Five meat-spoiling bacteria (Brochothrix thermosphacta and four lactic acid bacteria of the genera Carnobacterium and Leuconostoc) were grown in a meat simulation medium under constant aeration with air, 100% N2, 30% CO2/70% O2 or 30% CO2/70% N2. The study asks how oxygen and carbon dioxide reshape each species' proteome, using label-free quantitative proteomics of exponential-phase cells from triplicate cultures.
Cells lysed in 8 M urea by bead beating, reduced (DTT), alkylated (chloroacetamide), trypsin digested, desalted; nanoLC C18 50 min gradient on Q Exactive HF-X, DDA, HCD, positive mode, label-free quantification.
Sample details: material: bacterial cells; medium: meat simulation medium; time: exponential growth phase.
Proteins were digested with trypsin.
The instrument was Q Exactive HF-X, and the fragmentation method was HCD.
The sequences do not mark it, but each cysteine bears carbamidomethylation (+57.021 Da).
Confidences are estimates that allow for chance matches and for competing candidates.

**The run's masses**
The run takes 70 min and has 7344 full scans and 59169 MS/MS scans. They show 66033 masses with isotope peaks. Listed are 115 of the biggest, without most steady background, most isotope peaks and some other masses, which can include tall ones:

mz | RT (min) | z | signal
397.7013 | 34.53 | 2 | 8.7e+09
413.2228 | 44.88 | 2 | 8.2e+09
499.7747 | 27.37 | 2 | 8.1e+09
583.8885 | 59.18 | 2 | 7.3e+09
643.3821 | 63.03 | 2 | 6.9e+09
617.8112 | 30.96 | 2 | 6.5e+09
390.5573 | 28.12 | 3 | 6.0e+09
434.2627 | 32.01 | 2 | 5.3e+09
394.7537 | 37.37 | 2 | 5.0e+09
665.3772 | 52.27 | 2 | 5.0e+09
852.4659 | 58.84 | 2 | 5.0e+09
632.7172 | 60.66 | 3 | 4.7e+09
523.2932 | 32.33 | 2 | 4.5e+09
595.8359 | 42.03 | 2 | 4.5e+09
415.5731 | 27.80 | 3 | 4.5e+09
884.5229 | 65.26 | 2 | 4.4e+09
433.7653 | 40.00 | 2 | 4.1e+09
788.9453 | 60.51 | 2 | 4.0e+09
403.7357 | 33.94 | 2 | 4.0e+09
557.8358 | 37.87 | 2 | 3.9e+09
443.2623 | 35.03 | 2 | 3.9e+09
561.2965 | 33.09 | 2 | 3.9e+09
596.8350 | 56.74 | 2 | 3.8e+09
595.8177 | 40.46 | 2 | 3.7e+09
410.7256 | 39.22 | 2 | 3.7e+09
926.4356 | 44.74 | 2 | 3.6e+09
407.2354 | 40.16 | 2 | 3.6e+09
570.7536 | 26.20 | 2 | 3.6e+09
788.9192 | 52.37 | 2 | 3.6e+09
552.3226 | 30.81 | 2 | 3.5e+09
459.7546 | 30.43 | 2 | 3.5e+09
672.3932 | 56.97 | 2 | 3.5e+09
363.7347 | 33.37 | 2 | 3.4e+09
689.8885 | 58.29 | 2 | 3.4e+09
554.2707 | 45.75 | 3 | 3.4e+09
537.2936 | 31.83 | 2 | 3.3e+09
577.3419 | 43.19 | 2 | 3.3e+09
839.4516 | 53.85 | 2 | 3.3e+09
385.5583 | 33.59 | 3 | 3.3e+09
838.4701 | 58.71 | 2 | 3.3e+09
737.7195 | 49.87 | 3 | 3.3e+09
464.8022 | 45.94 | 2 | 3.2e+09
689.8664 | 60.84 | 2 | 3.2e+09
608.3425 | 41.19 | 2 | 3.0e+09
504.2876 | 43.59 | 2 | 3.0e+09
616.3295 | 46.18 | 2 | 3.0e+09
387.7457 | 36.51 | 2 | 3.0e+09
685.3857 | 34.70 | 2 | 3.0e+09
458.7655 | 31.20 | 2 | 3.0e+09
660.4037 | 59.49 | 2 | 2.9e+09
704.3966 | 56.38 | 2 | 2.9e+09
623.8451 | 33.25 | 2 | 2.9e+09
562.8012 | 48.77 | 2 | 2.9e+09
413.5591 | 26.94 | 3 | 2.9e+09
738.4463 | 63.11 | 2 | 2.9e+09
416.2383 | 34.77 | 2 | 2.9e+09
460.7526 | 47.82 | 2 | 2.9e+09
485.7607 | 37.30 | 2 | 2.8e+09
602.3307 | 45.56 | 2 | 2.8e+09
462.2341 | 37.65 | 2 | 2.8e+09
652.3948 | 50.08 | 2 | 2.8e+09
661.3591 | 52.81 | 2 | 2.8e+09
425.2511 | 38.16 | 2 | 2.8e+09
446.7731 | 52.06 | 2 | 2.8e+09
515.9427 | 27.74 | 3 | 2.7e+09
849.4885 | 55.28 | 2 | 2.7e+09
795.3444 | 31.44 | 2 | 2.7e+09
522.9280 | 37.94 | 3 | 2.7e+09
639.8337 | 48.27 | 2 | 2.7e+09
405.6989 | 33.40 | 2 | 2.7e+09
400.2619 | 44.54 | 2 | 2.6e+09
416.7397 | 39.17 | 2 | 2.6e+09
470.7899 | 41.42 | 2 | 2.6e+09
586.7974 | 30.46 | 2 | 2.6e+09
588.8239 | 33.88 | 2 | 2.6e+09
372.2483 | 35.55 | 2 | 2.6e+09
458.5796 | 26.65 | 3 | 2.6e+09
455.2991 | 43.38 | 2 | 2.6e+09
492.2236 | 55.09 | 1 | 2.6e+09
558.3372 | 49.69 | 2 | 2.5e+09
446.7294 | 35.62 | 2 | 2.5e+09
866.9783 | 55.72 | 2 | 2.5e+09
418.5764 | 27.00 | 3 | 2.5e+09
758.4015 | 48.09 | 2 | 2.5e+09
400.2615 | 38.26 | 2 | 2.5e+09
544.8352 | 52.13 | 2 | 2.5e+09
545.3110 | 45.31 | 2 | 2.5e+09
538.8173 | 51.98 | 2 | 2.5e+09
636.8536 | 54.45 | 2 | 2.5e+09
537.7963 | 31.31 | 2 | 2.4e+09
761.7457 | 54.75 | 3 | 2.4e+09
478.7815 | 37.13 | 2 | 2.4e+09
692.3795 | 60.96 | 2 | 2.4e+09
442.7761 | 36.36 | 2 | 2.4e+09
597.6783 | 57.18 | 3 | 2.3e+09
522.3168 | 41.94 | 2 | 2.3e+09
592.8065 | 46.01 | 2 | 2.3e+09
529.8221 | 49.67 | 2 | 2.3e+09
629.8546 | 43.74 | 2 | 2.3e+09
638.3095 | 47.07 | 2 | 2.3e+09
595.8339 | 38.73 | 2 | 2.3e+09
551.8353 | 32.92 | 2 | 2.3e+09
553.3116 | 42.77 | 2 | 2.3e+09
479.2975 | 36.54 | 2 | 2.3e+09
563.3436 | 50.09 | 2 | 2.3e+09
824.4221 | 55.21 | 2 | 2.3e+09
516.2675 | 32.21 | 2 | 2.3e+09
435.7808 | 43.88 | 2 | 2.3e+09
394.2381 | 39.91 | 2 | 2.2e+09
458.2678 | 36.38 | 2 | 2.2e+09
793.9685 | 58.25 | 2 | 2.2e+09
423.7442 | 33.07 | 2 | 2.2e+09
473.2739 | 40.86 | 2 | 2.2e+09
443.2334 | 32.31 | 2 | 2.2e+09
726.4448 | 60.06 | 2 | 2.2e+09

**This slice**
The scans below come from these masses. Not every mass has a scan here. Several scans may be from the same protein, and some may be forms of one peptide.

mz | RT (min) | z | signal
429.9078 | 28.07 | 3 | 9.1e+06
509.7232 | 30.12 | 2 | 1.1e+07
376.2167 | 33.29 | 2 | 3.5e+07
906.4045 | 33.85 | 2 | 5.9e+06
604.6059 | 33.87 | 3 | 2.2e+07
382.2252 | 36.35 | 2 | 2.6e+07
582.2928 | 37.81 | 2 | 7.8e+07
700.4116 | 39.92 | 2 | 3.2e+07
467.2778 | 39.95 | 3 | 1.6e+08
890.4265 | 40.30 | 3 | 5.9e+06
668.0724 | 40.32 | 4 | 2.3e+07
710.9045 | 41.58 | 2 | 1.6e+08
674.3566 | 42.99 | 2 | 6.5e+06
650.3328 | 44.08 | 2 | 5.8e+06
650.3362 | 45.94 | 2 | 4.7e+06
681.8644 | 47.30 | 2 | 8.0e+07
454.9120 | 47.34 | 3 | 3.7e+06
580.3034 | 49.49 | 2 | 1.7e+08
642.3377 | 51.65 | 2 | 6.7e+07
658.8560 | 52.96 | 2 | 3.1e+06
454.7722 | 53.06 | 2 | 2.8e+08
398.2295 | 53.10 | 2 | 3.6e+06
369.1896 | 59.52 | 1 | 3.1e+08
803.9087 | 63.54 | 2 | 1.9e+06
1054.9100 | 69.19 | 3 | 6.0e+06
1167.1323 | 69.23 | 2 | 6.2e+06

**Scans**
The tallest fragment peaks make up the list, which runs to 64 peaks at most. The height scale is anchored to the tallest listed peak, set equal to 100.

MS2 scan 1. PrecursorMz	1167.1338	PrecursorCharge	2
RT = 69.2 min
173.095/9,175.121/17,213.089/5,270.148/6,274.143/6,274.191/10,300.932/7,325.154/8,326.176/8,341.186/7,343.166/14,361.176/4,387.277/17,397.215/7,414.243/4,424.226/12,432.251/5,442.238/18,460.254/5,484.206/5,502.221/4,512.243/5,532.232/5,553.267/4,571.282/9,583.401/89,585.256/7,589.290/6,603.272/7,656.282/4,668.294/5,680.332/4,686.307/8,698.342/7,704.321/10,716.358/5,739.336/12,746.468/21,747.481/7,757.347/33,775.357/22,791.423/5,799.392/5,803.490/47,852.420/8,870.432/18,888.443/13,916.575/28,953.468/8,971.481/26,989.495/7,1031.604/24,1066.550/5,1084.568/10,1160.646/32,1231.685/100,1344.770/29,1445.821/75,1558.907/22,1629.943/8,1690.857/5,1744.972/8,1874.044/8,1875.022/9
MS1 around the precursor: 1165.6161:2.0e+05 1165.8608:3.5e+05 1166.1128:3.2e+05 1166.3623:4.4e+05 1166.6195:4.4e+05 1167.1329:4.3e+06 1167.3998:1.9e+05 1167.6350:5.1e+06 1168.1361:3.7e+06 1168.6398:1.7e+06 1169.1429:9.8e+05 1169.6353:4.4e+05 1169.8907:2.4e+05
Likeliest peptide: TATSVEDAITIAEDIGYPVLVR, probability 0.99
Protein: Carbamoyl phosphate synthase large chain (carB, A0A1D2LXX8)
Fragment assignments: 1231.685 y(11) | 583.401 y(5) | 1445.821 y(13) | 803.490 y(7) | 757.347 b(8)-18 | 1160.646 y(10) | 1344.770 y(12) | 916.575 y(8) | 971.481 b(10)-18 | 1031.604 y(9) | 775.357 b(8) | 1558.907 y(14) | 746.468 y(6) | 870.432 b(9)-18 | 442.238 b(5)-18 | 387.277 y(3) | 175.121 y(1) | 343.166 b(4)-18 | 888.443 b(9) | 704.321 b(7) | 274.191 y(2) | 1084.568 b(11)-18 | 571.282 b(6)-18 | 173.095 b(2) | 686.307 b(7)-18 | 1629.943 y(15) | 1744.972 y(16) | 989.495 b(10) | 589.290 b(6) | 274.143 b(3) | 361.176 b(4)

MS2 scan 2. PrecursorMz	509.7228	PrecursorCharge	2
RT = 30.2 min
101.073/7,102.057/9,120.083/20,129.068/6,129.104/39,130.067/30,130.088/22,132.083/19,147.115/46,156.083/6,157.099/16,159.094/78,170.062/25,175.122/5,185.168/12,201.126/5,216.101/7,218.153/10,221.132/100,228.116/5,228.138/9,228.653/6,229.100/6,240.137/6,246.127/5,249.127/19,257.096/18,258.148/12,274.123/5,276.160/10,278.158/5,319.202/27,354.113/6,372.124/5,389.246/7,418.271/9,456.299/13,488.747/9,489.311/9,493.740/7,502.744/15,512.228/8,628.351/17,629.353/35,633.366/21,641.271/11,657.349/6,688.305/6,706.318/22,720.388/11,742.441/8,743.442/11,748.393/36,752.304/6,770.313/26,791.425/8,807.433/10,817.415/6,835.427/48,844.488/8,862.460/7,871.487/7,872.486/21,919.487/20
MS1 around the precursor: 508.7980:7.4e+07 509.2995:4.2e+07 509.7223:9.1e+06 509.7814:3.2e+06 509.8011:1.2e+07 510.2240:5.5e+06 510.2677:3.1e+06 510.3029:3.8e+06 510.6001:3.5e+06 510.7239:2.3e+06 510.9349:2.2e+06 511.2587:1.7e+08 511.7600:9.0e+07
Likeliest peptide: TFEESM(ox)MK, probability 0.90 or TFEESMM(ox)K, probability 0.10
Protein: Carbamoyl phosphate synthase large chain (carB, A0A1D2LXX8)
Fragment assignments under the best match: 221.132 a(2) | 147.115 y(1) | 129.104 y(1)-18 | 770.313 y(6) | 130.088 y(1)-17 | 706.318 y(6)-64 | 120.083 imm. F | 249.127 b(2) | 641.271 y(5) | 102.057 imm. E | 512.228 y(4) | 752.304 y(6)-18 | 278.158 y(2)

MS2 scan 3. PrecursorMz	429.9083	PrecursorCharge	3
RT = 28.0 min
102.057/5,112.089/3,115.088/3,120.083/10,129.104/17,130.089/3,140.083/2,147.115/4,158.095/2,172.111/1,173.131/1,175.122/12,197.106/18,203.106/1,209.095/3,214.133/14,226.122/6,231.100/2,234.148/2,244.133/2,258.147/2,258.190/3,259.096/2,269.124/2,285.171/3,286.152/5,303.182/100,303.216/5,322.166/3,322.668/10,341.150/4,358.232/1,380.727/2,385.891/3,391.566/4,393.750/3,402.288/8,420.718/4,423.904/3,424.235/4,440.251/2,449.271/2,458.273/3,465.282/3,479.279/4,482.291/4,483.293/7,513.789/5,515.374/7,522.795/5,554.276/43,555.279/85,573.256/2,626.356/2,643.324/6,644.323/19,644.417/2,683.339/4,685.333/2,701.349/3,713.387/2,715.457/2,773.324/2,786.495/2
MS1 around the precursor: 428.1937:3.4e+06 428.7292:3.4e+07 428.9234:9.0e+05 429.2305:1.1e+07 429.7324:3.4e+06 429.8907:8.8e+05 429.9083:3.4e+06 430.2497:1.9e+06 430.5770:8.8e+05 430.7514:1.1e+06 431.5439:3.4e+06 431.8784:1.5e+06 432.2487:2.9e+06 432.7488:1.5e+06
Likeliest peptide: DKEEAAELVKR, probability 0.99
Protein: Carbamoyl phosphate synthase large chain (carB, A0A1D2LXX8)
Fragment assignments: 175.122 y(1) | 402.288 y(3) | 515.374 y(4) | 226.122 b(2)-18 | 513.789 y(9)-18(2+) | 102.057 imm. E | 522.795 y(9)(2+) | 303.216 y(2) | 391.566 y(10)(3+) | 424.235 p-17(3+) | 458.273 y(8)(2+) | 112.089 imm. R-17 | 423.904 p-18(3+) | 258.190 y(4)(2+) | 393.750 y(7)(2+) | 449.271 y(8)-18(2+) | 715.457 y(6) | 786.495 y(7) | 158.095 y(1)-17 | 244.133 b(2) | 644.417 y(5) | 573.256 b(5) | 358.232 y(6)(2+)

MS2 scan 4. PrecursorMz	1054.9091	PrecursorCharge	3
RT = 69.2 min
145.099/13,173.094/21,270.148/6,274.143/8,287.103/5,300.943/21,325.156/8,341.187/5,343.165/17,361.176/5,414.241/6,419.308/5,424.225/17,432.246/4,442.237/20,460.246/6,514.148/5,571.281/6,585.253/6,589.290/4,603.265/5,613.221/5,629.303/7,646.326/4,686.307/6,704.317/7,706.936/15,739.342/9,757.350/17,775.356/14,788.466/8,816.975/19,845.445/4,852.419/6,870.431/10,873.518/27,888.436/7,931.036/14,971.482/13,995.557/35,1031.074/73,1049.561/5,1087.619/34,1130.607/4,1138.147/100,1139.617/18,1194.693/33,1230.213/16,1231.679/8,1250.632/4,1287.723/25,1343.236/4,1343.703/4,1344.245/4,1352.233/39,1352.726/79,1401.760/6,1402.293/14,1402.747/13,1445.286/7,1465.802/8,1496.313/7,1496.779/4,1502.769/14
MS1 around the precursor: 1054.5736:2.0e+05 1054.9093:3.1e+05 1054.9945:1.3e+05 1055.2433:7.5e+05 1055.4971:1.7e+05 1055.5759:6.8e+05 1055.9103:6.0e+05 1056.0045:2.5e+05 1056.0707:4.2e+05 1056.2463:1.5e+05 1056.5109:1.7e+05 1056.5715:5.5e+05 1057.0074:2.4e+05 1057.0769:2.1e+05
Relative to scan 1, the neutral mass is about 829.45 Da heavier. Recurring here: that scan's b(2), b(3), b(4), b(6), b(7), b(8) and b(9).
Likeliest peptide: TATSVEDAITIAEDIGYPVLVRPSYVLGGR, probability 0.99
Protein: Carbamoyl phosphate synthase large chain (carB, A0A1D2LXX8)
Fragment assignments: 1138.147 y(21)(2+) | 1352.726 y(25)(2+)+i | 1031.074 y(19)(2+) | 1352.233 y(25)(2+) | 995.557 y(18)(2+) | 1087.619 y(20)(2+) | 1194.693 y(22)(2+) | 873.518 y(16)(2+) | 1287.723 y(24)(2+) | 173.094 b(2) | 442.237 b(5)-18 | 816.975 y(15)(2+) | 343.165 b(4)-18 | 757.350 b(8)-18 | 1230.213 y(23)(2+) | 706.936 y(13)(2+) | 931.036 y(17)(2+) | 775.356 b(8) | 145.099 a(2) | 971.482 b(10)-18 | 870.431 b(9)-18 | 274.143 b(3) | 788.466 y(14)(2+) | 1445.286 y(27)(2+) | 888.436 b(9) | 704.317 b(7) | 571.281 b(6)-18 | 686.307 b(7)-18 | 460.246 b(5) | 1401.760 y(26)(2+) | 361.176 b(4) | 1343.236 y(25)-18(2+) | 589.290 b(6)

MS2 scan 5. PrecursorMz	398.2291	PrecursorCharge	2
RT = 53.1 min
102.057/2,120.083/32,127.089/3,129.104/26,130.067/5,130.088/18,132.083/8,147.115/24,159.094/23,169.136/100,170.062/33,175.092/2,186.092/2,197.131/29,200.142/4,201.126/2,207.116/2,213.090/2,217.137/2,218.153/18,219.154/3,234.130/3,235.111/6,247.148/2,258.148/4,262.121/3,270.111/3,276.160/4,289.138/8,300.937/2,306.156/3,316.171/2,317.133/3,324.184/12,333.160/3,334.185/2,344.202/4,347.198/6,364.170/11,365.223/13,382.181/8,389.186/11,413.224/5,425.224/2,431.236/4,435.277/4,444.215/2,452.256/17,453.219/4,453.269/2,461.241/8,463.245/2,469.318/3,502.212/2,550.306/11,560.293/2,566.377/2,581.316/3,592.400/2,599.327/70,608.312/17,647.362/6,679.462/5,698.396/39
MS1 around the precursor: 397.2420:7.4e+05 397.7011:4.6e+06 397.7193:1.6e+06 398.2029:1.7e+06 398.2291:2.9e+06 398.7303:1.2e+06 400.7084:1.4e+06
Likeliest peptide: PVFSFAK, probability 0.99
Protein: Carbamoyl phosphate synthase large chain (carB, A0A1D2LXX8)
Fragment assignments: 169.136 a(2) | 599.327 y(5) | 698.396 y(6) | 120.083 imm. F | 197.131 b(2) | 129.104 y(1)-18 | 147.115 y(1) | 218.153 y(2) | 130.088 y(1)-17 | 452.256 y(4) | 365.223 y(3) | 364.170 internal FSF-18 | 382.181 internal FSF | 235.111 internal FS | 413.224 b(4)-18 | 200.142 y(2)-18 | 431.236 b(4) | 344.202 b(3) | 453.219 internal FSFA | 581.316 y(5)-18 | 219.154 internal VF-28 | 247.148 internal VF | 207.116 internal FS-28 | 560.293 b(5)-18 | 201.126 y(2)-17

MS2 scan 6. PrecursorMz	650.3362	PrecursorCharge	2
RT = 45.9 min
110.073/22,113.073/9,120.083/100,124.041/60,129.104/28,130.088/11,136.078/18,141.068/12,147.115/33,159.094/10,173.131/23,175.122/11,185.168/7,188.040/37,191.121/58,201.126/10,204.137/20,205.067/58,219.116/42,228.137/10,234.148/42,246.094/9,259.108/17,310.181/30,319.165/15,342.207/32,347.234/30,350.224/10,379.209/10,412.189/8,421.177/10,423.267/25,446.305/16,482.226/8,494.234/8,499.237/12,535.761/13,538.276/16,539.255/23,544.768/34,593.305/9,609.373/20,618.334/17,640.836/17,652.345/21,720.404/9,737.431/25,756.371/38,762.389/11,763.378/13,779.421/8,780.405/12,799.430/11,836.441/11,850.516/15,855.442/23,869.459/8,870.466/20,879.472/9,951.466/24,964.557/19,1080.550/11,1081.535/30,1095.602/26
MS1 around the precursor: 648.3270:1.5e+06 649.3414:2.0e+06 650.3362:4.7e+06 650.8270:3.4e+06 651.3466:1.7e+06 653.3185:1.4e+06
Likeliest peptide: GM(ox)MNIQYVISK, probability 0.99
Protein: Carbamoyl phosphate synthase large chain (carB, A0A1D2LXX8)
Fragment assignments: 205.067 b(2) | 234.148 y(2) | 147.115 y(1) | 347.234 y(3) | 129.104 y(1)-18 | 1095.602 y(9) | 737.431 y(6) | 609.373 y(5) | 964.557 y(8) | 136.078 imm. Y | 618.334 p-64(2+) | 446.305 y(4) | 850.516 y(7) | 499.237 b(5)-64 | 141.068 b(2)-64 | 130.088 y(1)-17 | 720.404 y(6)-17

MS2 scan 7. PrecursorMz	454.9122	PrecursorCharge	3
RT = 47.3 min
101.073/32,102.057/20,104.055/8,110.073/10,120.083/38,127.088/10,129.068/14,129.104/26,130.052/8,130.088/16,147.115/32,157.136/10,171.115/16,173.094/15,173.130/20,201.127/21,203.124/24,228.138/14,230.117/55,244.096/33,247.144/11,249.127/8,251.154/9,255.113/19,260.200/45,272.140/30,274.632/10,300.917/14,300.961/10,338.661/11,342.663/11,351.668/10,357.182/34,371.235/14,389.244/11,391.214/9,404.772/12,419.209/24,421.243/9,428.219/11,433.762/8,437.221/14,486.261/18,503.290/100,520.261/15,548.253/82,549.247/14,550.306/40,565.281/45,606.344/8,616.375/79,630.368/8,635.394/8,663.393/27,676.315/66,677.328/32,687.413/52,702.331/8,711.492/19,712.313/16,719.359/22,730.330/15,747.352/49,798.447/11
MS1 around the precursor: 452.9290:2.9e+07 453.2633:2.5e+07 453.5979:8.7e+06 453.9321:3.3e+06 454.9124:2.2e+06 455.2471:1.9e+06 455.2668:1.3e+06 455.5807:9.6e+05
Likeliest peptide: DRFEQALNELK, probability 0.99
Protein: Carbamoyl phosphate synthase large chain (carB, A0A1D2LXX8)
Fragment assignments: 503.290 y(4) | 548.253 b(4) | 616.375 y(5) | 676.315 b(5) | 687.413 y(6) | 747.352 b(6) | 260.200 y(2) | 120.083 imm. F | 357.182 internal LNE | 244.096 internal NE | 101.073 imm. Q | 147.115 y(1) | 272.140 b(2) | 129.104 y(1)-18 | 419.209 b(3) | 719.359 a(6) | 102.057 imm. E | 255.113 b(2)-17 | 486.261 y(4)-17 | 130.088 y(1)-17 | 520.261 a(4) | 730.330 b(6)-17 | 228.138 internal LN | 371.235 y(3)-18 | 428.219 internal ALNE | 389.244 y(3) | 338.661 b(5)(2+) | 798.447 y(7)-17 | 274.632 b(4)(2+) | 391.214 a(3)

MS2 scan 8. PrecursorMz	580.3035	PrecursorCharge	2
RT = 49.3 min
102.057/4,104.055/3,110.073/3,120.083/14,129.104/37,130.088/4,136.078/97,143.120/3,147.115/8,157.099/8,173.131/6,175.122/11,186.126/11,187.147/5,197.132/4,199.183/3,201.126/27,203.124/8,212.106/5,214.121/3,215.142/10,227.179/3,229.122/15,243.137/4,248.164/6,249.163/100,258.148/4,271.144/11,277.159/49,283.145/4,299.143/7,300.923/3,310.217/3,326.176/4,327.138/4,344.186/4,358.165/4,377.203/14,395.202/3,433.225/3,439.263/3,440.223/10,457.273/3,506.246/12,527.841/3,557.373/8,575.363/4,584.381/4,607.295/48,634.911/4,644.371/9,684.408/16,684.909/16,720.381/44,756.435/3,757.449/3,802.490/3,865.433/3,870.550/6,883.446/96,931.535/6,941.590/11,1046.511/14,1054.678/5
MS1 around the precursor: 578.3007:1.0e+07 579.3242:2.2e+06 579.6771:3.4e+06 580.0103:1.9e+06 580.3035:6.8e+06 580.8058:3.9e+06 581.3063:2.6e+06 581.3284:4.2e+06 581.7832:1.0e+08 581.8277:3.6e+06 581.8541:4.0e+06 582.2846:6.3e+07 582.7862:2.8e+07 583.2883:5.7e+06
Likeliest peptide: LYYLTEAMR, probability 0.99
Protein: Carbamoyl phosphate synthase large chain (carB, A0A1D2LXX8)
Fragment assignments: 249.163 a(2) | 136.078 imm. Y | 883.446 y(7) | 277.159 b(2) | 607.295 y(5) | 720.381 y(6) | 377.203 y(3) | 1046.511 y(8) | 506.246 y(4) | 175.122 y(1) | 215.142 internal LT | 440.223 b(3) | 299.143 internal YY-28 | 187.147 internal LT-28 | 326.176 internal LTE-18 | 102.057 imm. E | 327.138 internal YY | 197.132 internal LT-18 | 344.186 internal LTE | 865.433 y(7)-18 | 104.055 imm. M | 433.225 y(7)-18(2+)

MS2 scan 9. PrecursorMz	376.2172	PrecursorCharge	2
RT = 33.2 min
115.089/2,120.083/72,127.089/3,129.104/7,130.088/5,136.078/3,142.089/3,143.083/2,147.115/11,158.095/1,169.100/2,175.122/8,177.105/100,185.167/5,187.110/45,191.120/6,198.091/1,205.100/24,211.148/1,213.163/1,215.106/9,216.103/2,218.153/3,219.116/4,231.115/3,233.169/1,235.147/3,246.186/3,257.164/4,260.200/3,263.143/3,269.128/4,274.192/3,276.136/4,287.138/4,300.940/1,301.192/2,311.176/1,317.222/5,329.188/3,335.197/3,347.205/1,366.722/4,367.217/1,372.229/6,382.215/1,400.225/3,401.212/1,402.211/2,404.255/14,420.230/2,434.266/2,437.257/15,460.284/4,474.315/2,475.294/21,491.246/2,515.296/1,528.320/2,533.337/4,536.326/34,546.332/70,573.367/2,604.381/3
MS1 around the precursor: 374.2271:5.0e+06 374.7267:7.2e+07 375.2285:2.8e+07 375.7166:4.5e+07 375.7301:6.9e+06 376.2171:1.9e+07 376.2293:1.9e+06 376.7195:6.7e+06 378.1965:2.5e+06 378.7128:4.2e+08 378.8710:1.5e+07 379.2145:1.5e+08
Likeliest peptide: GFAASGLK picked at isotope +1, probability 0.99
Protein: Carbamoyl phosphate synthase large chain (carB, A0A1D2LXX8)
Fragment assignments: 177.105 a(2) | 120.083 imm. F | 546.332 y(6) | 205.100 b(2) | 475.294 y(5) | 404.255 y(4) | 147.115 y(1) | 129.104 y(1)-18 | 191.120 internal FA-28 | 317.222 y(3) | 130.088 y(1)-17 | 219.116 internal FA | 276.136 b(3) | 287.138 internal AASG | 260.200 y(2) | 329.188 internal ASGL | 115.089 internal AA-28 | 143.083 internal AA | 528.320 y(6)-18 | 216.103 internal ASG | 347.205 y(7)(2+) | 198.091 internal ASG-18

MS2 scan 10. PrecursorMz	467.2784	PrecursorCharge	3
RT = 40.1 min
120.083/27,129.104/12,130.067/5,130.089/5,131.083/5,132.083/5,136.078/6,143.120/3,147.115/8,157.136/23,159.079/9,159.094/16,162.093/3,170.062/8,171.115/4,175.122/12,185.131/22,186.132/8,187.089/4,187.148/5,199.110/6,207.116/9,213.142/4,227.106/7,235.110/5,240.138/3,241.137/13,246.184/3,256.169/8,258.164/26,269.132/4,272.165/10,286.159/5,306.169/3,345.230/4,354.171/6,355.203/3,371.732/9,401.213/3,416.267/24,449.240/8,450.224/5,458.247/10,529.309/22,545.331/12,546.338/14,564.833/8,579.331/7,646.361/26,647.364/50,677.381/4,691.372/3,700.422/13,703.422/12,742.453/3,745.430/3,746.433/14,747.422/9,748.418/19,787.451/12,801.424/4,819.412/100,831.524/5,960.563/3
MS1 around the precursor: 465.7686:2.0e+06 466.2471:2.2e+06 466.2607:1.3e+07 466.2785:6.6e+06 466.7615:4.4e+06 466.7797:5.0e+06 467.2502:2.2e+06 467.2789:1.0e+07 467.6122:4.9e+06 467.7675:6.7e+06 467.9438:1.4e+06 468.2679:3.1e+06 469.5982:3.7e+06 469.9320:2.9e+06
Likeliest peptide: TGLAPEKPNVFVK, probability 0.99
Protein: Carbamoyl phosphate synthase large chain (carB, A0A1D2LXX8)
Fragment assignments: 120.083 imm. F | 416.267 y(7)(2+) | 529.309 y(9)(2+) | 129.104 y(1)-18 | 703.422 y(6) | 272.165 b(3) | 159.079 b(2) | 147.115 y(1) | 564.833 y(10)(2+) | 831.524 y(7) | 130.089 y(1)-17 | 131.083 a(2) | 960.563 y(8) | 246.184 y(2)

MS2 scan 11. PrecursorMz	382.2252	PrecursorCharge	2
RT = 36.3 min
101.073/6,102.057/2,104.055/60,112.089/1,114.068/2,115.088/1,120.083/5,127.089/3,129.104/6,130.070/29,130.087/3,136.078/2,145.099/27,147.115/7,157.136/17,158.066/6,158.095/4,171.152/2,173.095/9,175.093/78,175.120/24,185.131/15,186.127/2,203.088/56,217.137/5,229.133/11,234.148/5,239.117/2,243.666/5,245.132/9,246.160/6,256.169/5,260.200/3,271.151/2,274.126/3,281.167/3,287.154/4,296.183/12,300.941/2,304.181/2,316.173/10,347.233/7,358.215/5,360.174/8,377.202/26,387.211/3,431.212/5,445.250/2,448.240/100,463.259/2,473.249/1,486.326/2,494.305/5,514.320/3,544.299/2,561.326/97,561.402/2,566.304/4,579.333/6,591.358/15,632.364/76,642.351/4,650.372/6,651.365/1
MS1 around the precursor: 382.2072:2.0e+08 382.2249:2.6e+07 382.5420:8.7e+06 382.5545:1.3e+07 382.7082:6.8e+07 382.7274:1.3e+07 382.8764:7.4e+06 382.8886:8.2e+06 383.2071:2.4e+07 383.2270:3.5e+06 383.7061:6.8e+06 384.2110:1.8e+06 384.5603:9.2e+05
Likeliest peptide: TAPFLSK, probability 0.85
Protein: Carbamoyl phosphate synthase large chain (carB, A0A1D2LXX8)
Fragment assignments: 145.099 a(2) | 591.358 y(5) | 296.183 y(5)(2+) | 173.095 b(2) | 347.233 y(3) | 147.115 y(1) | 129.104 y(1)-18 | 494.305 y(4) | 234.148 y(2) | 120.083 imm. F | 130.087 y(1)-17
Looks chimeric with: MAIAMAR/2 at m/z 382.21, with 175.120 y(1) | 203.088 b(2) | 246.160 y(2) | 316.173 b(3) | 377.202 y(3) | 387.211 b(4) | 448.240 y(4) | 561.326 y(5) | 632.364 y(6)

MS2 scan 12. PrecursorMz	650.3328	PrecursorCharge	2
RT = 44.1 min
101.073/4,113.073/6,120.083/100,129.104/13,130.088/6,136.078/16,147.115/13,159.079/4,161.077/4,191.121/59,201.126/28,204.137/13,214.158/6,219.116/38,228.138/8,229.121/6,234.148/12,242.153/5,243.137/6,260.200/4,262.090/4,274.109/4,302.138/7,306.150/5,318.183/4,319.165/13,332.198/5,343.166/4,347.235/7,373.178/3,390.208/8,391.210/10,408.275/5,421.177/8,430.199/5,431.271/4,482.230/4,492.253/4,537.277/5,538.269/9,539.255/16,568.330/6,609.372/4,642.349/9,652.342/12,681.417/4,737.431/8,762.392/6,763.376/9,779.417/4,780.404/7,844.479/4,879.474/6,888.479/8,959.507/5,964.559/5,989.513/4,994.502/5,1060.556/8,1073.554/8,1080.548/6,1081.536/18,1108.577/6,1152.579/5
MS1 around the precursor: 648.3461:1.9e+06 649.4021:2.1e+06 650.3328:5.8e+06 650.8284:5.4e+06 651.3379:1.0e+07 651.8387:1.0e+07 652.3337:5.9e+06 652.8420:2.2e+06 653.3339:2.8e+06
Same precursor as scan 6, but 2 min earlier. A modification may sit on another residue here, which would move the fragments between the two sites. Recurring here: that scan's y(1), y(2), y(3), y(5), y(6) and y(8).
Likeliest peptide: GMM(ox)NIQYVISK, probability 0.70 or GM(ox)MNIQYVISK, probability 0.15
Protein: Carbamoyl phosphate synthase large chain (carB, A0A1D2LXX8)
Fragment assignments under the best match: 136.078 imm. Y | 147.115 y(1) | 129.104 y(1)-18 | 234.148 y(2) | 737.431 y(6) | 347.235 y(3) | 130.088 y(1)-17 | 964.559 y(8) | 161.077 a(2) | 101.073 imm. Q | 609.372 y(5)
Looks chimeric with: FASDVQLGYNGK/2 at m/z 649.82, with 204.137 y(2) | 219.116 b(2) | 306.150 b(3) | 318.183 y(3) | 421.177 b(4) | 538.269 y(5) | 779.417 y(7) | 1080.548 y(10)

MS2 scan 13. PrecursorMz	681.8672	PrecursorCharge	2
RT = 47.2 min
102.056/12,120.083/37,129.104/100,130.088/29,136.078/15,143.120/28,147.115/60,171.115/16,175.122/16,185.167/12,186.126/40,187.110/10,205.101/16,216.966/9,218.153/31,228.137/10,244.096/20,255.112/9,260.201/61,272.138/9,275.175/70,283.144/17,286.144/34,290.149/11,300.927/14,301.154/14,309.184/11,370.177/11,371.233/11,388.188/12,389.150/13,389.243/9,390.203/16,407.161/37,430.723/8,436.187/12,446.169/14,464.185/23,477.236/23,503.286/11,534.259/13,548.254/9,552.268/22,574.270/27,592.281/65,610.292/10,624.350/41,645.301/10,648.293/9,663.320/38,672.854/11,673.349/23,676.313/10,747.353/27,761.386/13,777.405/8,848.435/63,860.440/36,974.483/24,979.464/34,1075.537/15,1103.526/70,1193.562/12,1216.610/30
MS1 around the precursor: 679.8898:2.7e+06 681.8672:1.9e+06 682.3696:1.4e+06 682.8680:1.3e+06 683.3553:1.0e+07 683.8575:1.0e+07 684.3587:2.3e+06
The same neutral mass as scan 7, at another charge and at about the same time. The peaks in common include that scan's b(2), b(4), b(5), b(6), y(1), y(2), y(3) and y(4).
Likeliest peptide: DRFEQALNELK, probability 0.99
Protein: Carbamoyl phosphate synthase large chain (carB, A0A1D2LXX8)
Fragment assignments: 129.104 y(1)-18 | 1103.526 b(9) | 260.201 y(2) | 147.115 y(1) | 624.350 y(10)(2+) | 120.083 imm. F | 860.440 b(7) | 1216.610 b(10) | 130.088 y(1)-17 | 747.353 b(6) | 974.483 b(8) | 673.349 p-17(2+) | 552.268 b(9)(2+) | 1075.537 a(9) | 102.056 imm. E | 672.854 p-18(2+) | 371.233 y(3)-18 | 503.286 y(4) | 676.313 b(5) | 255.112 b(2)-17 | 272.138 b(2) | 548.254 b(4) | 389.243 y(3) | 430.723 b(7)(2+)
Looks chimeric with: GIDVMSLQTEDR/2 at m/z 682.34, with 171.115 b(2) | 175.122 y(1) | 286.144 b(3) | 290.149 y(2) | 761.386 y(6) | 979.464 y(8) | 1193.562 y(10)

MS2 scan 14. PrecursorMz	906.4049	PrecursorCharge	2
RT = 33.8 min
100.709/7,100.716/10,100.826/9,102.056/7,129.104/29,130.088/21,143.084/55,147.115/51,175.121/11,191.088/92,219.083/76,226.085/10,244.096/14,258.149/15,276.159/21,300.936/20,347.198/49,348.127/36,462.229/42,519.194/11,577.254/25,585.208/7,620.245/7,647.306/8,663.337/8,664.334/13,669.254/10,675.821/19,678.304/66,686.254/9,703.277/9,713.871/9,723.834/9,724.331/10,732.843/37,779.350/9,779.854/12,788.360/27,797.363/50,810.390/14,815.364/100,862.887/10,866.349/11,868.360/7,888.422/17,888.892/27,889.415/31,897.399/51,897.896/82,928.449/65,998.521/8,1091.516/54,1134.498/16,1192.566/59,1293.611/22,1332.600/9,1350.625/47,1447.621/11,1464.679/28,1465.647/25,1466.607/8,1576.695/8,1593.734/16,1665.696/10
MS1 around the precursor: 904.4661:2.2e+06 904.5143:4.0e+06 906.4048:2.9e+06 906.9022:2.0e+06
Likeliest peptide: SMENGTTYLHTDDAEK, probability 0.99
Protein: Carbamoyl phosphate synthase large chain (carB, A0A1D2LXX8)
Fragment assignments: 815.364 y(7) | 191.088 a(2) | 897.896 p-17(2+) | 219.083 b(2) | 678.304 y(6) | 928.449 y(8) | 1192.566 y(10) | 1091.516 y(9) | 897.399 p-18(2+) | 147.115 y(1) | 797.363 y(14)(2+) | 347.198 y(3) | 1350.625 y(12) | 462.229 y(4) | 732.843 y(13)(2+) | 348.127 b(3) | 129.104 y(1)-18 | 1464.679 y(13) | 788.360 y(14)-18(2+) | 577.254 y(5) | 1293.611 y(11) | 130.088 y(1)-17 | 276.159 y(2) | 675.821 y(12)(2+) | 1593.734 y(14) | 1134.498 b(10) | 258.149 y(2)-18 | 244.096 internal EN | 866.349 b(8)-18 | 519.194 b(5) | 226.085 internal EN-18 | 724.331 y(13)-17(2+) | 862.887 y(15)(2+) | 1665.696 b(15) | 703.277 b(7)-18 | 723.834 y(13)-18(2+) | 1576.695 y(14)-17 | 647.306 y(11)(2+) | 102.056 imm. E | 620.245 b(6)

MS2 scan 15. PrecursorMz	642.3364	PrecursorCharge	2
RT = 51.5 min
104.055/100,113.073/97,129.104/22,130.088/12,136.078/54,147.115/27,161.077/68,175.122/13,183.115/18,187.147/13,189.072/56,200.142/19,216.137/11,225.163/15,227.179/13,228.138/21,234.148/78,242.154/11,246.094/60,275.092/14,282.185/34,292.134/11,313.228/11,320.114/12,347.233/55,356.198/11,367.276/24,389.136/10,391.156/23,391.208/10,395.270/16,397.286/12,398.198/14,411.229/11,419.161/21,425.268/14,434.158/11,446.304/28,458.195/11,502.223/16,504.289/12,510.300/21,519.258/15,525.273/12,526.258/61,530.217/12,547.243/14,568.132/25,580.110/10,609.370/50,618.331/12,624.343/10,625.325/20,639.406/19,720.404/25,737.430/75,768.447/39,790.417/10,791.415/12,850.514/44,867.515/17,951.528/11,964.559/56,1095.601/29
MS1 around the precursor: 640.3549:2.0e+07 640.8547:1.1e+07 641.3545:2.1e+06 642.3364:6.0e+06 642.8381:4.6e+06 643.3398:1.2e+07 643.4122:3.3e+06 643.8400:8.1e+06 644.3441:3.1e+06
Compared with scan 6, this peptide measures about 16.00 Da lighter. Recurring here: scan 6's y(2), y(3), y(4), y(5), y(6), y(7), y(8) and y(9). Shifted by that mass: that scan's b(2) to 189.072.
Likeliest peptide: GMMNIQYVISK, probability 0.99
Protein: Carbamoyl phosphate synthase large chain (carB, A0A1D2LXX8)
Fragment assignments: 104.055 imm. M | 234.148 y(2) | 737.430 y(6) | 161.077 a(2) | 246.094 internal MN | 189.072 b(2) | 964.559 y(8) | 347.233 y(3) | 136.078 imm. Y | 609.370 y(5) | 850.514 y(7) | 1095.601 y(9) | 446.304 y(4) | 147.115 y(1) | 720.404 y(6)-17 | 129.104 y(1)-18 | 228.138 internal NI | 200.142 internal NI-28 | 547.243 b(5) | 530.217 b(5)-17 | 130.088 y(1)-17 | 320.114 b(3) | 504.289 internal IQYV | 242.154 internal IQ | 434.158 b(4) | 216.137 y(2)-18 | 356.198 internal NIQ | 292.134 internal QY

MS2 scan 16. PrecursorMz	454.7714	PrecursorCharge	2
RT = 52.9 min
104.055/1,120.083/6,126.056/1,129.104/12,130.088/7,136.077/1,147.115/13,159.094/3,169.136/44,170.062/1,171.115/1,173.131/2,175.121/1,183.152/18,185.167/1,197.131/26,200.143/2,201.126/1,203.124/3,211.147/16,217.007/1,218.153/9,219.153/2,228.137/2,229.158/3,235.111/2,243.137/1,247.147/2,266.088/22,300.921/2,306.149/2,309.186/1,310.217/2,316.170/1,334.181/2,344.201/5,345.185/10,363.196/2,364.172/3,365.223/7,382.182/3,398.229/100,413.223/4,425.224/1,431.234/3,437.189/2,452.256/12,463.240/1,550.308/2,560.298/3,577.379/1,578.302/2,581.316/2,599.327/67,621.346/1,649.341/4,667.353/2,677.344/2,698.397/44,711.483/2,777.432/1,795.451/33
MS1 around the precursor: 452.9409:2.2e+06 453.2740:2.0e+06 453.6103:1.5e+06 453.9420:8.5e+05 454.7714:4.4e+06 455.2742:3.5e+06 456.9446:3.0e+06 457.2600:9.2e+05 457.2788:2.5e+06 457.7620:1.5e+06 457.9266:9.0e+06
Relative to scan 5, the neutral mass is about 113.08 Da heavier. Recurring here: that scan's y(1), y(2), y(3), y(4), y(5) and y(6). Shifted by that mass: scan 5's b(2) to 310.217 (b(3) here).
Likeliest peptide: LPVFSFAK, probability 0.99
Protein: Carbamoyl phosphate synthase large chain (carB, A0A1D2LXX8)
Fragment assignments: 398.229 y(7)(2+) | 599.327 y(5) | 698.397 y(6) | 169.136 internal PV-28 | 795.451 y(7) | 197.131 internal PV | 183.152 a(2) | 211.147 b(2) | 147.115 y(1) | 452.256 y(4) | 129.104 y(1)-18 | 218.153 y(2) | 365.223 y(3) | 130.088 y(1)-17 | 120.083 imm. F | 344.201 internal PVF | 649.341 internal PVFSFA | 431.234 internal PVFS | 382.182 internal FSF | 364.172 internal FSF-18 | 235.111 internal FS | 581.316 y(5)-18 | 247.147 internal VF | 578.302 internal PVFSF | 200.143 y(2)-18 | 219.153 internal VF-28 | 310.217 b(3) | 334.181 internal VFS | 306.149 internal SFA | 316.170 internal VFS-18 | 201.126 y(2)-17

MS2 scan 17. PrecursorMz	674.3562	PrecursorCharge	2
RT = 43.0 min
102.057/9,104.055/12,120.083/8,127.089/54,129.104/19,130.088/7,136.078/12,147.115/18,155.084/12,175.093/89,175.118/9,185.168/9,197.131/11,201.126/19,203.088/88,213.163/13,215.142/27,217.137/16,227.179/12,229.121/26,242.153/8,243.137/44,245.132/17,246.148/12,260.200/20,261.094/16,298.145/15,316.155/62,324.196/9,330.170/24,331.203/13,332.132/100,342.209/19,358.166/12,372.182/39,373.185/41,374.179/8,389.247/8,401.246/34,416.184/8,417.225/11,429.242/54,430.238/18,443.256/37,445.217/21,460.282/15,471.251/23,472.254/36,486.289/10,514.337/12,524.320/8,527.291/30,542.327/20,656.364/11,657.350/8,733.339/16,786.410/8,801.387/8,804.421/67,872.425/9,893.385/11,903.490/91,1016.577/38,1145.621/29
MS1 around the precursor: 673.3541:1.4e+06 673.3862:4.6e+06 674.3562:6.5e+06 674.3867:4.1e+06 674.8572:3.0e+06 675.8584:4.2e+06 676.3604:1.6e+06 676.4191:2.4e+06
Likeliest peptide: AMEIVESQAELK, probability 0.99
Protein: Carbamoyl phosphate synthase large chain (carB, A0A1D2LXX8)
Fragment assignments: 332.132 b(3) | 903.490 y(8) | 175.093 a(2) | 203.088 b(2) | 804.421 y(7) | 316.155 internal VES | 429.242 internal IVES | 243.137 internal EI | 1016.577 y(9) | 443.256 y(4)-17 | 1145.621 y(10) | 215.142 internal EI-28 | 229.121 internal VE | 471.251 internal EIVE | 445.217 b(4) | 260.200 y(2) | 201.126 internal VE-28 | 129.104 y(1)-18 | 342.209 internal EIV | 147.115 y(1) | 261.094 internal ME | 298.145 internal VES-18 | 460.282 y(4) | 213.163 internal IV | 104.055 imm. M | 417.225 a(4) | 102.057 imm. E | 185.168 internal IV-28 | 324.196 internal EIV-18 | 786.410 y(7)-18 | 389.247 y(3) | 374.179 internal MEI | 416.184 internal ESQA | 130.088 y(1)-17

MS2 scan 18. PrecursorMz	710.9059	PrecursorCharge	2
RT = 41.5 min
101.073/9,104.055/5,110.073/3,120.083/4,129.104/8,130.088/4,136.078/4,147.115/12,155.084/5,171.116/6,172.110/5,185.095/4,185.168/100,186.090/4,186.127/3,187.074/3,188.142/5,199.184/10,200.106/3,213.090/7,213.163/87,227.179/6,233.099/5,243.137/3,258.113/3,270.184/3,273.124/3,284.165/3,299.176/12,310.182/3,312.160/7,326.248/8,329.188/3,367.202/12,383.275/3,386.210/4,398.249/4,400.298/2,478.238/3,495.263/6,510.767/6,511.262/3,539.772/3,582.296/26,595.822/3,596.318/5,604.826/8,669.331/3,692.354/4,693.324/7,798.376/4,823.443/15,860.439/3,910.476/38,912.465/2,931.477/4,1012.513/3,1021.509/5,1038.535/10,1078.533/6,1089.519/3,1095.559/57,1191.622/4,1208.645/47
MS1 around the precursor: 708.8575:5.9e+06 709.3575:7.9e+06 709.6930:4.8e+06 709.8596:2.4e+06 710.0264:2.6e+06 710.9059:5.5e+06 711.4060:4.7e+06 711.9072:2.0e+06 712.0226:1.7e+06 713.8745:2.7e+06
Likeliest peptide: VILGQSLQSQGYK, probability 0.99
Protein: Carbamoyl phosphate synthase large chain (carB, A0A1D2LXX8)
Fragment assignments: 185.168 a(2) | 213.163 b(2) | 1095.559 y(10) | 1208.645 y(11) | 910.476 y(8) | 582.296 y(5) | 823.443 y(7) | 299.176 internal LGQ | 147.115 y(1) | 367.202 y(3) | 1038.535 y(9) | 199.184 internal IL-28 | 101.073 imm. Q | 129.104 y(1)-18 | 604.826 y(11)(2+) | 326.248 b(3) | 693.324 y(6)-17 | 510.767 y(9)-18(2+) | 495.263 y(4) | 1078.533 y(10)-17 | 227.179 internal IL | 171.116 internal LG | 1021.509 y(9)-17 | 596.318 y(11)-17(2+) | 130.088 y(1)-17 | 386.210 internal LGQS | 1191.622 y(11)-17 | 136.078 imm. Y | 186.090 internal GQ | 383.275 b(4) | 310.182 y(2) | 595.822 y(11)-18(2+) | 273.124 internal GQS | 329.188 internal QSL | 539.772 y(10)-17(2+) | 511.262 y(9)-17(2+) | 478.238 y(4)-17

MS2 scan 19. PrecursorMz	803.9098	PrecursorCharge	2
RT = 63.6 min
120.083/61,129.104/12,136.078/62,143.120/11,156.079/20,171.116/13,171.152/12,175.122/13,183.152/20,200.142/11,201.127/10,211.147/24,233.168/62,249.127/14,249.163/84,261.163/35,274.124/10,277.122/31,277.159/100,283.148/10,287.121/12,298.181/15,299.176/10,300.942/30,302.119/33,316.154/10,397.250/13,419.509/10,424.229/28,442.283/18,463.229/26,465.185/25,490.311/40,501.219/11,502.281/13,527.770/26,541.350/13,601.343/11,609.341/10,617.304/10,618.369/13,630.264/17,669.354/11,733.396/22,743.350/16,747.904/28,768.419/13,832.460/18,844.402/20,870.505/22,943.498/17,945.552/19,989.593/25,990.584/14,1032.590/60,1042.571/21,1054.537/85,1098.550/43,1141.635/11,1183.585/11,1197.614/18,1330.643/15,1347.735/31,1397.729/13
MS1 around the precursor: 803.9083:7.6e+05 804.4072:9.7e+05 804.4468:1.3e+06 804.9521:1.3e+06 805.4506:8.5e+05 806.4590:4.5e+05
Likeliest peptide: LYFEPLTIEDVMH, probability 0.80 or LYFEPLTLEDVMH, probability 0.15
Protein: Carbamoyl phosphate synthase large chain (carB, A0A1D2LXX8)
Fragment assignments under the best match: 277.159 b(2) | 1054.537 y(9) | 249.163 a(2) | 136.078 imm. Y | 120.083 imm. F | 424.229 b(3) | 527.770 y(9)(2+) | 844.402 y(7) | 156.079 y(1) | 630.264 y(5) | 743.350 y(6) | 1330.643 y(11) | 287.121 y(2) | 501.219 y(4) | 669.354 internal PLTIED | 1183.585 y(10)

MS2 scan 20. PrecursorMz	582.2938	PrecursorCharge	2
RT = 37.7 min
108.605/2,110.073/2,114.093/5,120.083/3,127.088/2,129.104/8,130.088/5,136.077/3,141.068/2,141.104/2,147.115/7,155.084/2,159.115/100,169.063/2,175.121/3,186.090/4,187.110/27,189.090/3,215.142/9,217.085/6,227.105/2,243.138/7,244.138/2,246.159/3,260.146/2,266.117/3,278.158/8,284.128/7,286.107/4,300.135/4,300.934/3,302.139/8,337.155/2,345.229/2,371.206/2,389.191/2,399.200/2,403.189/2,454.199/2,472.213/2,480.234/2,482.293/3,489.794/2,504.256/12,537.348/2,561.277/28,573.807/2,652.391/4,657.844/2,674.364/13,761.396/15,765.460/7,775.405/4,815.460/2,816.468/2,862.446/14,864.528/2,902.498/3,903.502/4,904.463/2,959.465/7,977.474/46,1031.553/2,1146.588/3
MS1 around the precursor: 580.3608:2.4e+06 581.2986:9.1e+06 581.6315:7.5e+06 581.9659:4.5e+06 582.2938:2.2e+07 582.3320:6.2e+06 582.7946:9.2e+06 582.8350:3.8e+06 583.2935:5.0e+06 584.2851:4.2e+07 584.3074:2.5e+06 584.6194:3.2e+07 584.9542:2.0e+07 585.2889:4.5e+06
Likeliest peptide: SVDTSLGPEMK, probability 0.99
Protein: Carbamoyl phosphate synthase large chain (carB, A0A1D2LXX8)
Fragment assignments: 159.115 a(2) | 977.474 y(9) | 561.277 y(5) | 187.110 b(2) | 761.396 y(7) | 862.446 y(8) | 674.364 y(6) | 504.256 y(4) | 302.139 b(3) | 129.104 y(1)-18 | 278.158 y(2) | 284.128 b(3)-18 | 147.115 y(1) | 959.465 y(9)-18 | 217.085 internal DT | 130.088 y(1)-17 | 189.090 internal TS | 480.234 y(9)-18(2+) | 227.105 internal PE | 472.213 b(5)-18 | 389.191 y(3)-18 | 155.084 internal GP | 403.189 b(4) | 127.088 internal GP-28 | 260.146 y(2)-18

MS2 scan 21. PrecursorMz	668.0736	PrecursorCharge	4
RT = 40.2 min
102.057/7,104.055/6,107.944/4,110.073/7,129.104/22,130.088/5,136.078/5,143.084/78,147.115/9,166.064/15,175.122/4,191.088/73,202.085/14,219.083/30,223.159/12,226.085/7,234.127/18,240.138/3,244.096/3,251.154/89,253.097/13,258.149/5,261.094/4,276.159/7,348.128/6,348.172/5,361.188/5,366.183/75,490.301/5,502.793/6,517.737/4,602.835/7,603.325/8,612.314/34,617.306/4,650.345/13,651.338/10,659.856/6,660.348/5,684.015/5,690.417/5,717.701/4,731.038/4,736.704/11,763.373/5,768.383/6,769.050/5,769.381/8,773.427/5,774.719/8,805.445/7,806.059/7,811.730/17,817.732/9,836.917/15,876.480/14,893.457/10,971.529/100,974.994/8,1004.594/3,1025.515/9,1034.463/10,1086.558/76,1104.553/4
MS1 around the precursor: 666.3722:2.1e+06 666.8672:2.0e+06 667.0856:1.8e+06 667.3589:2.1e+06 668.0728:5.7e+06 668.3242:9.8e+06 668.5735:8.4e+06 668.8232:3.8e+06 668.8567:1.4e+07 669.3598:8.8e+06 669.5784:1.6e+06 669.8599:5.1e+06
Against scan 14, this peptide measures about 857.47 Da heavier. Recurring here: that scan's b(2), b(3), y(1) and y(2). Shifted by that mass, divided by the ion's charge: that scan's y(12)(2+) to 1104.553 (y(20)(2+) here).
Likeliest peptide: SMENGTTYLHTDDAEKADTVTLEK, probability 0.99
Protein: Carbamoyl phosphate synthase large chain (carB, A0A1D2LXX8)
Fragment assignments: 191.088 a(2) | 219.083 b(2) | 129.104 y(1)-18 | 836.917 y(15)(2+) | 876.480 y(8) | 736.704 y(20)(3+) | 651.338 y(12)-18(2+) | 893.457 y(16)(2+) | 147.115 y(1) | 817.732 y(22)(3+) | 1025.515 y(18)(2+) | 974.994 y(17)(2+) | 774.719 y(21)(3+) | 102.057 imm. E | 805.445 y(7) | 276.159 y(2) | 602.835 y(11)(2+) | 110.073 imm. H | 502.793 y(9)(2+) | 104.055 imm. M | 768.383 y(14)(2+) | 348.128 b(3) | 684.015 y(18)(3+) | 136.078 imm. Y | 660.348 y(12)(2+) | 690.417 y(6) | 130.088 y(1)-17 | 258.149 y(2)-18 | 717.701 y(19)(3+) | 1104.553 y(20)(2+)
Looks chimeric with: LHDPTGIIEGER/2 at m/z 668.86, with 175.122 y(1) | 251.154 b(2) | 361.188 y(3) | 366.183 b(3) | 773.427 y(7) | 971.529 y(9) | 1086.558 y(10)

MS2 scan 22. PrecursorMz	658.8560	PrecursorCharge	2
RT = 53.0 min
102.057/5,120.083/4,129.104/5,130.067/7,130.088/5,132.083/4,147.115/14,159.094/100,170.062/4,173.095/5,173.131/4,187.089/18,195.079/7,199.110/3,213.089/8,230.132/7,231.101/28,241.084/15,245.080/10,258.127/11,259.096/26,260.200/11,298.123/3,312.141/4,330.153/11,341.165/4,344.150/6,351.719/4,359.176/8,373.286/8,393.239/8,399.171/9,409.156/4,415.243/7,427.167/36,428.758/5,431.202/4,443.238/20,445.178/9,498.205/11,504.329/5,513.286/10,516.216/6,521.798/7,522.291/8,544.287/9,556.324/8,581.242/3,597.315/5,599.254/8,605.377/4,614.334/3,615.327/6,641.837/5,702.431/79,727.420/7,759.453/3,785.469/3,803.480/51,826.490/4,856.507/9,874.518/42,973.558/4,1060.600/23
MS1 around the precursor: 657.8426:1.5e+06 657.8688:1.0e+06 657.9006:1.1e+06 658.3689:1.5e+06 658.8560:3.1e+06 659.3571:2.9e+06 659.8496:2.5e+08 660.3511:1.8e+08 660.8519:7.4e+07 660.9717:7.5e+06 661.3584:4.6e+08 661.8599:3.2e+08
Likeliest peptide: DEVFVIEVNPR, probability 0.90
Protein: Carbamoyl phosphate synthase large chain (carB, A0A1D2LXX8)
Fragment assignments: 245.080 b(2) | 727.420 y(6) | 344.150 b(3) | 102.057 imm. E | 826.490 y(7) | 973.558 y(8) | 120.083 imm. F | 614.334 y(5)
Looks chimeric with: EEWATPTMIIK/2 at m/z 659.85, with 147.115 y(1) | 259.096 b(2) | 260.200 y(2) | 373.286 y(3) | 445.178 b(3) | 504.329 y(4) | 516.216 b(4) | 605.377 y(5) | 702.431 y(6) | 803.480 y(7) | 874.518 y(8) | 1060.600 y(9)

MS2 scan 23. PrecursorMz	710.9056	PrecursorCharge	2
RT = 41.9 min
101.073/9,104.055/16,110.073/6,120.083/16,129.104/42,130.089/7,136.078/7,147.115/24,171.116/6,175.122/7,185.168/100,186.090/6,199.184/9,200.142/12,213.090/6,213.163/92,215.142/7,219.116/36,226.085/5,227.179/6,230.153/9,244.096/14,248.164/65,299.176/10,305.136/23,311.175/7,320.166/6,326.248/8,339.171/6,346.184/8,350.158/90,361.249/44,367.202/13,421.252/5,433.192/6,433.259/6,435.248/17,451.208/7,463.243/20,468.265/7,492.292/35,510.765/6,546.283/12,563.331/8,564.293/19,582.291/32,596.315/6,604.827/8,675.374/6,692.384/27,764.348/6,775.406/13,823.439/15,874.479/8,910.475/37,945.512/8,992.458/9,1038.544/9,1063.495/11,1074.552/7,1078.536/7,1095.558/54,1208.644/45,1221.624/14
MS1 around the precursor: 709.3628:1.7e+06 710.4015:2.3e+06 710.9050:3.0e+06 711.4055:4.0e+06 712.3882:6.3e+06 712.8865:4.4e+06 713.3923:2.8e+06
The same precursor as scan 18 and at about the same time. The peaks in common include that scan's y(3), y(5), y(7), y(8), y(9), y(10), y(11) and y(11)(2+).
Likeliest peptide: VILGQSLQSQGYK, probability 0.99
Protein: Carbamoyl phosphate synthase large chain (carB, A0A1D2LXX8)
Fragment assignments: 185.168 a(2) | 213.163 b(2) | 1095.558 y(10) | 1208.644 y(11) | 129.104 y(1)-18 | 910.475 y(8) | 582.291 y(5) | 147.115 y(1) | 823.439 y(7) | 367.202 y(3) | 299.176 internal LGQ | 1038.544 y(9) | 101.073 imm. Q | 604.827 y(11)(2+) | 326.248 b(3) | 136.078 imm. Y | 130.089 y(1)-17 | 1078.536 y(10)-17 | 510.765 y(9)-18(2+) | 596.315 y(11)-17(2+)
Looks chimeric with: AKFEAVAEDIATR/2 at m/z 710.89, with 175.122 y(1) | 200.142 b(2) | 775.406 y(7) | 874.479 y(8) | 945.512 y(9) | 1074.552 y(10) | 1221.624 y(11)

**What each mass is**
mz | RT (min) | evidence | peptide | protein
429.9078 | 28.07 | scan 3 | DKEEAAELVKR | carB
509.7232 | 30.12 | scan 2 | TFEESM(ox)MK (site uncertain) | carB
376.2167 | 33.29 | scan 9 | GFAASGLK picked at isotope +1 | carB
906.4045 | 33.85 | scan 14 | SMENGTTYLHTDDAEK | carB
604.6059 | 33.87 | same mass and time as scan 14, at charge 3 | SMENGTTYLHTDDAEK | carB
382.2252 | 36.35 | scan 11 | TAPFLSK | carB
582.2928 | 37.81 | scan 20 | SVDTSLGPEMK | carB
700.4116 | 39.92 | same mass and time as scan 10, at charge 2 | TGLAPEKPNVFVK | carB
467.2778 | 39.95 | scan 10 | TGLAPEKPNVFVK | carB
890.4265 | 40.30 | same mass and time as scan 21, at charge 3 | SMENGTTYLHTDDAEKADTVTLEK | carB
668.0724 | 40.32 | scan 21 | SMENGTTYLHTDDAEKADTVTLEK | carB
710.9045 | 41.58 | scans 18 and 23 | VILGQSLQSQGYK | carB
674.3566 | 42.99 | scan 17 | AMEIVESQAELK | carB
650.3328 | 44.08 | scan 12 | GMM(ox)NIQYVISK (site uncertain) | carB
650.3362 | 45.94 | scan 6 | GM(ox)MNIQYVISK | carB
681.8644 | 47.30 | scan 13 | DRFEQALNELK | carB
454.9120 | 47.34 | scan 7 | DRFEQALNELK | carB
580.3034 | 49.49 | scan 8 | LYYLTEAMR | carB
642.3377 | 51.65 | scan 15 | GMMNIQYVISK | carB
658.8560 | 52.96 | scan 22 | DEVFVIEVNPR | carB
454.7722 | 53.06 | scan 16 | LPVFSFAK | carB
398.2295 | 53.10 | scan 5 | PVFSFAK | carB
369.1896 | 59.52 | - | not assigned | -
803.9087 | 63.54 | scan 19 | LYFEPLTIEDVMH (I or L uncertain) | carB
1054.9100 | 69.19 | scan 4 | TATSVEDAITIAEDIGYPVLVRPSYVLGGR | carB
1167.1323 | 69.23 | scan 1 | TATSVEDAITIAEDIGYPVLVR | carB

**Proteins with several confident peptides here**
- Scans 1, 2, 3, 4, 5, 6, 7, 8, 9, 10, 11, 12, 13, 14, 15, 16, 17, 18, 19, 20, 21, 22 and 23: 19 peptides of Carbamoyl phosphate synthase large chain (carB, A0A1D2LXX8). These scans cover residues 388-395, 399-422, 432-440, 608-620, 668-678, 686-727, 815-836, 840-846, 859-892, 895-905, 924-931 and 946-956 of its 1058 residues.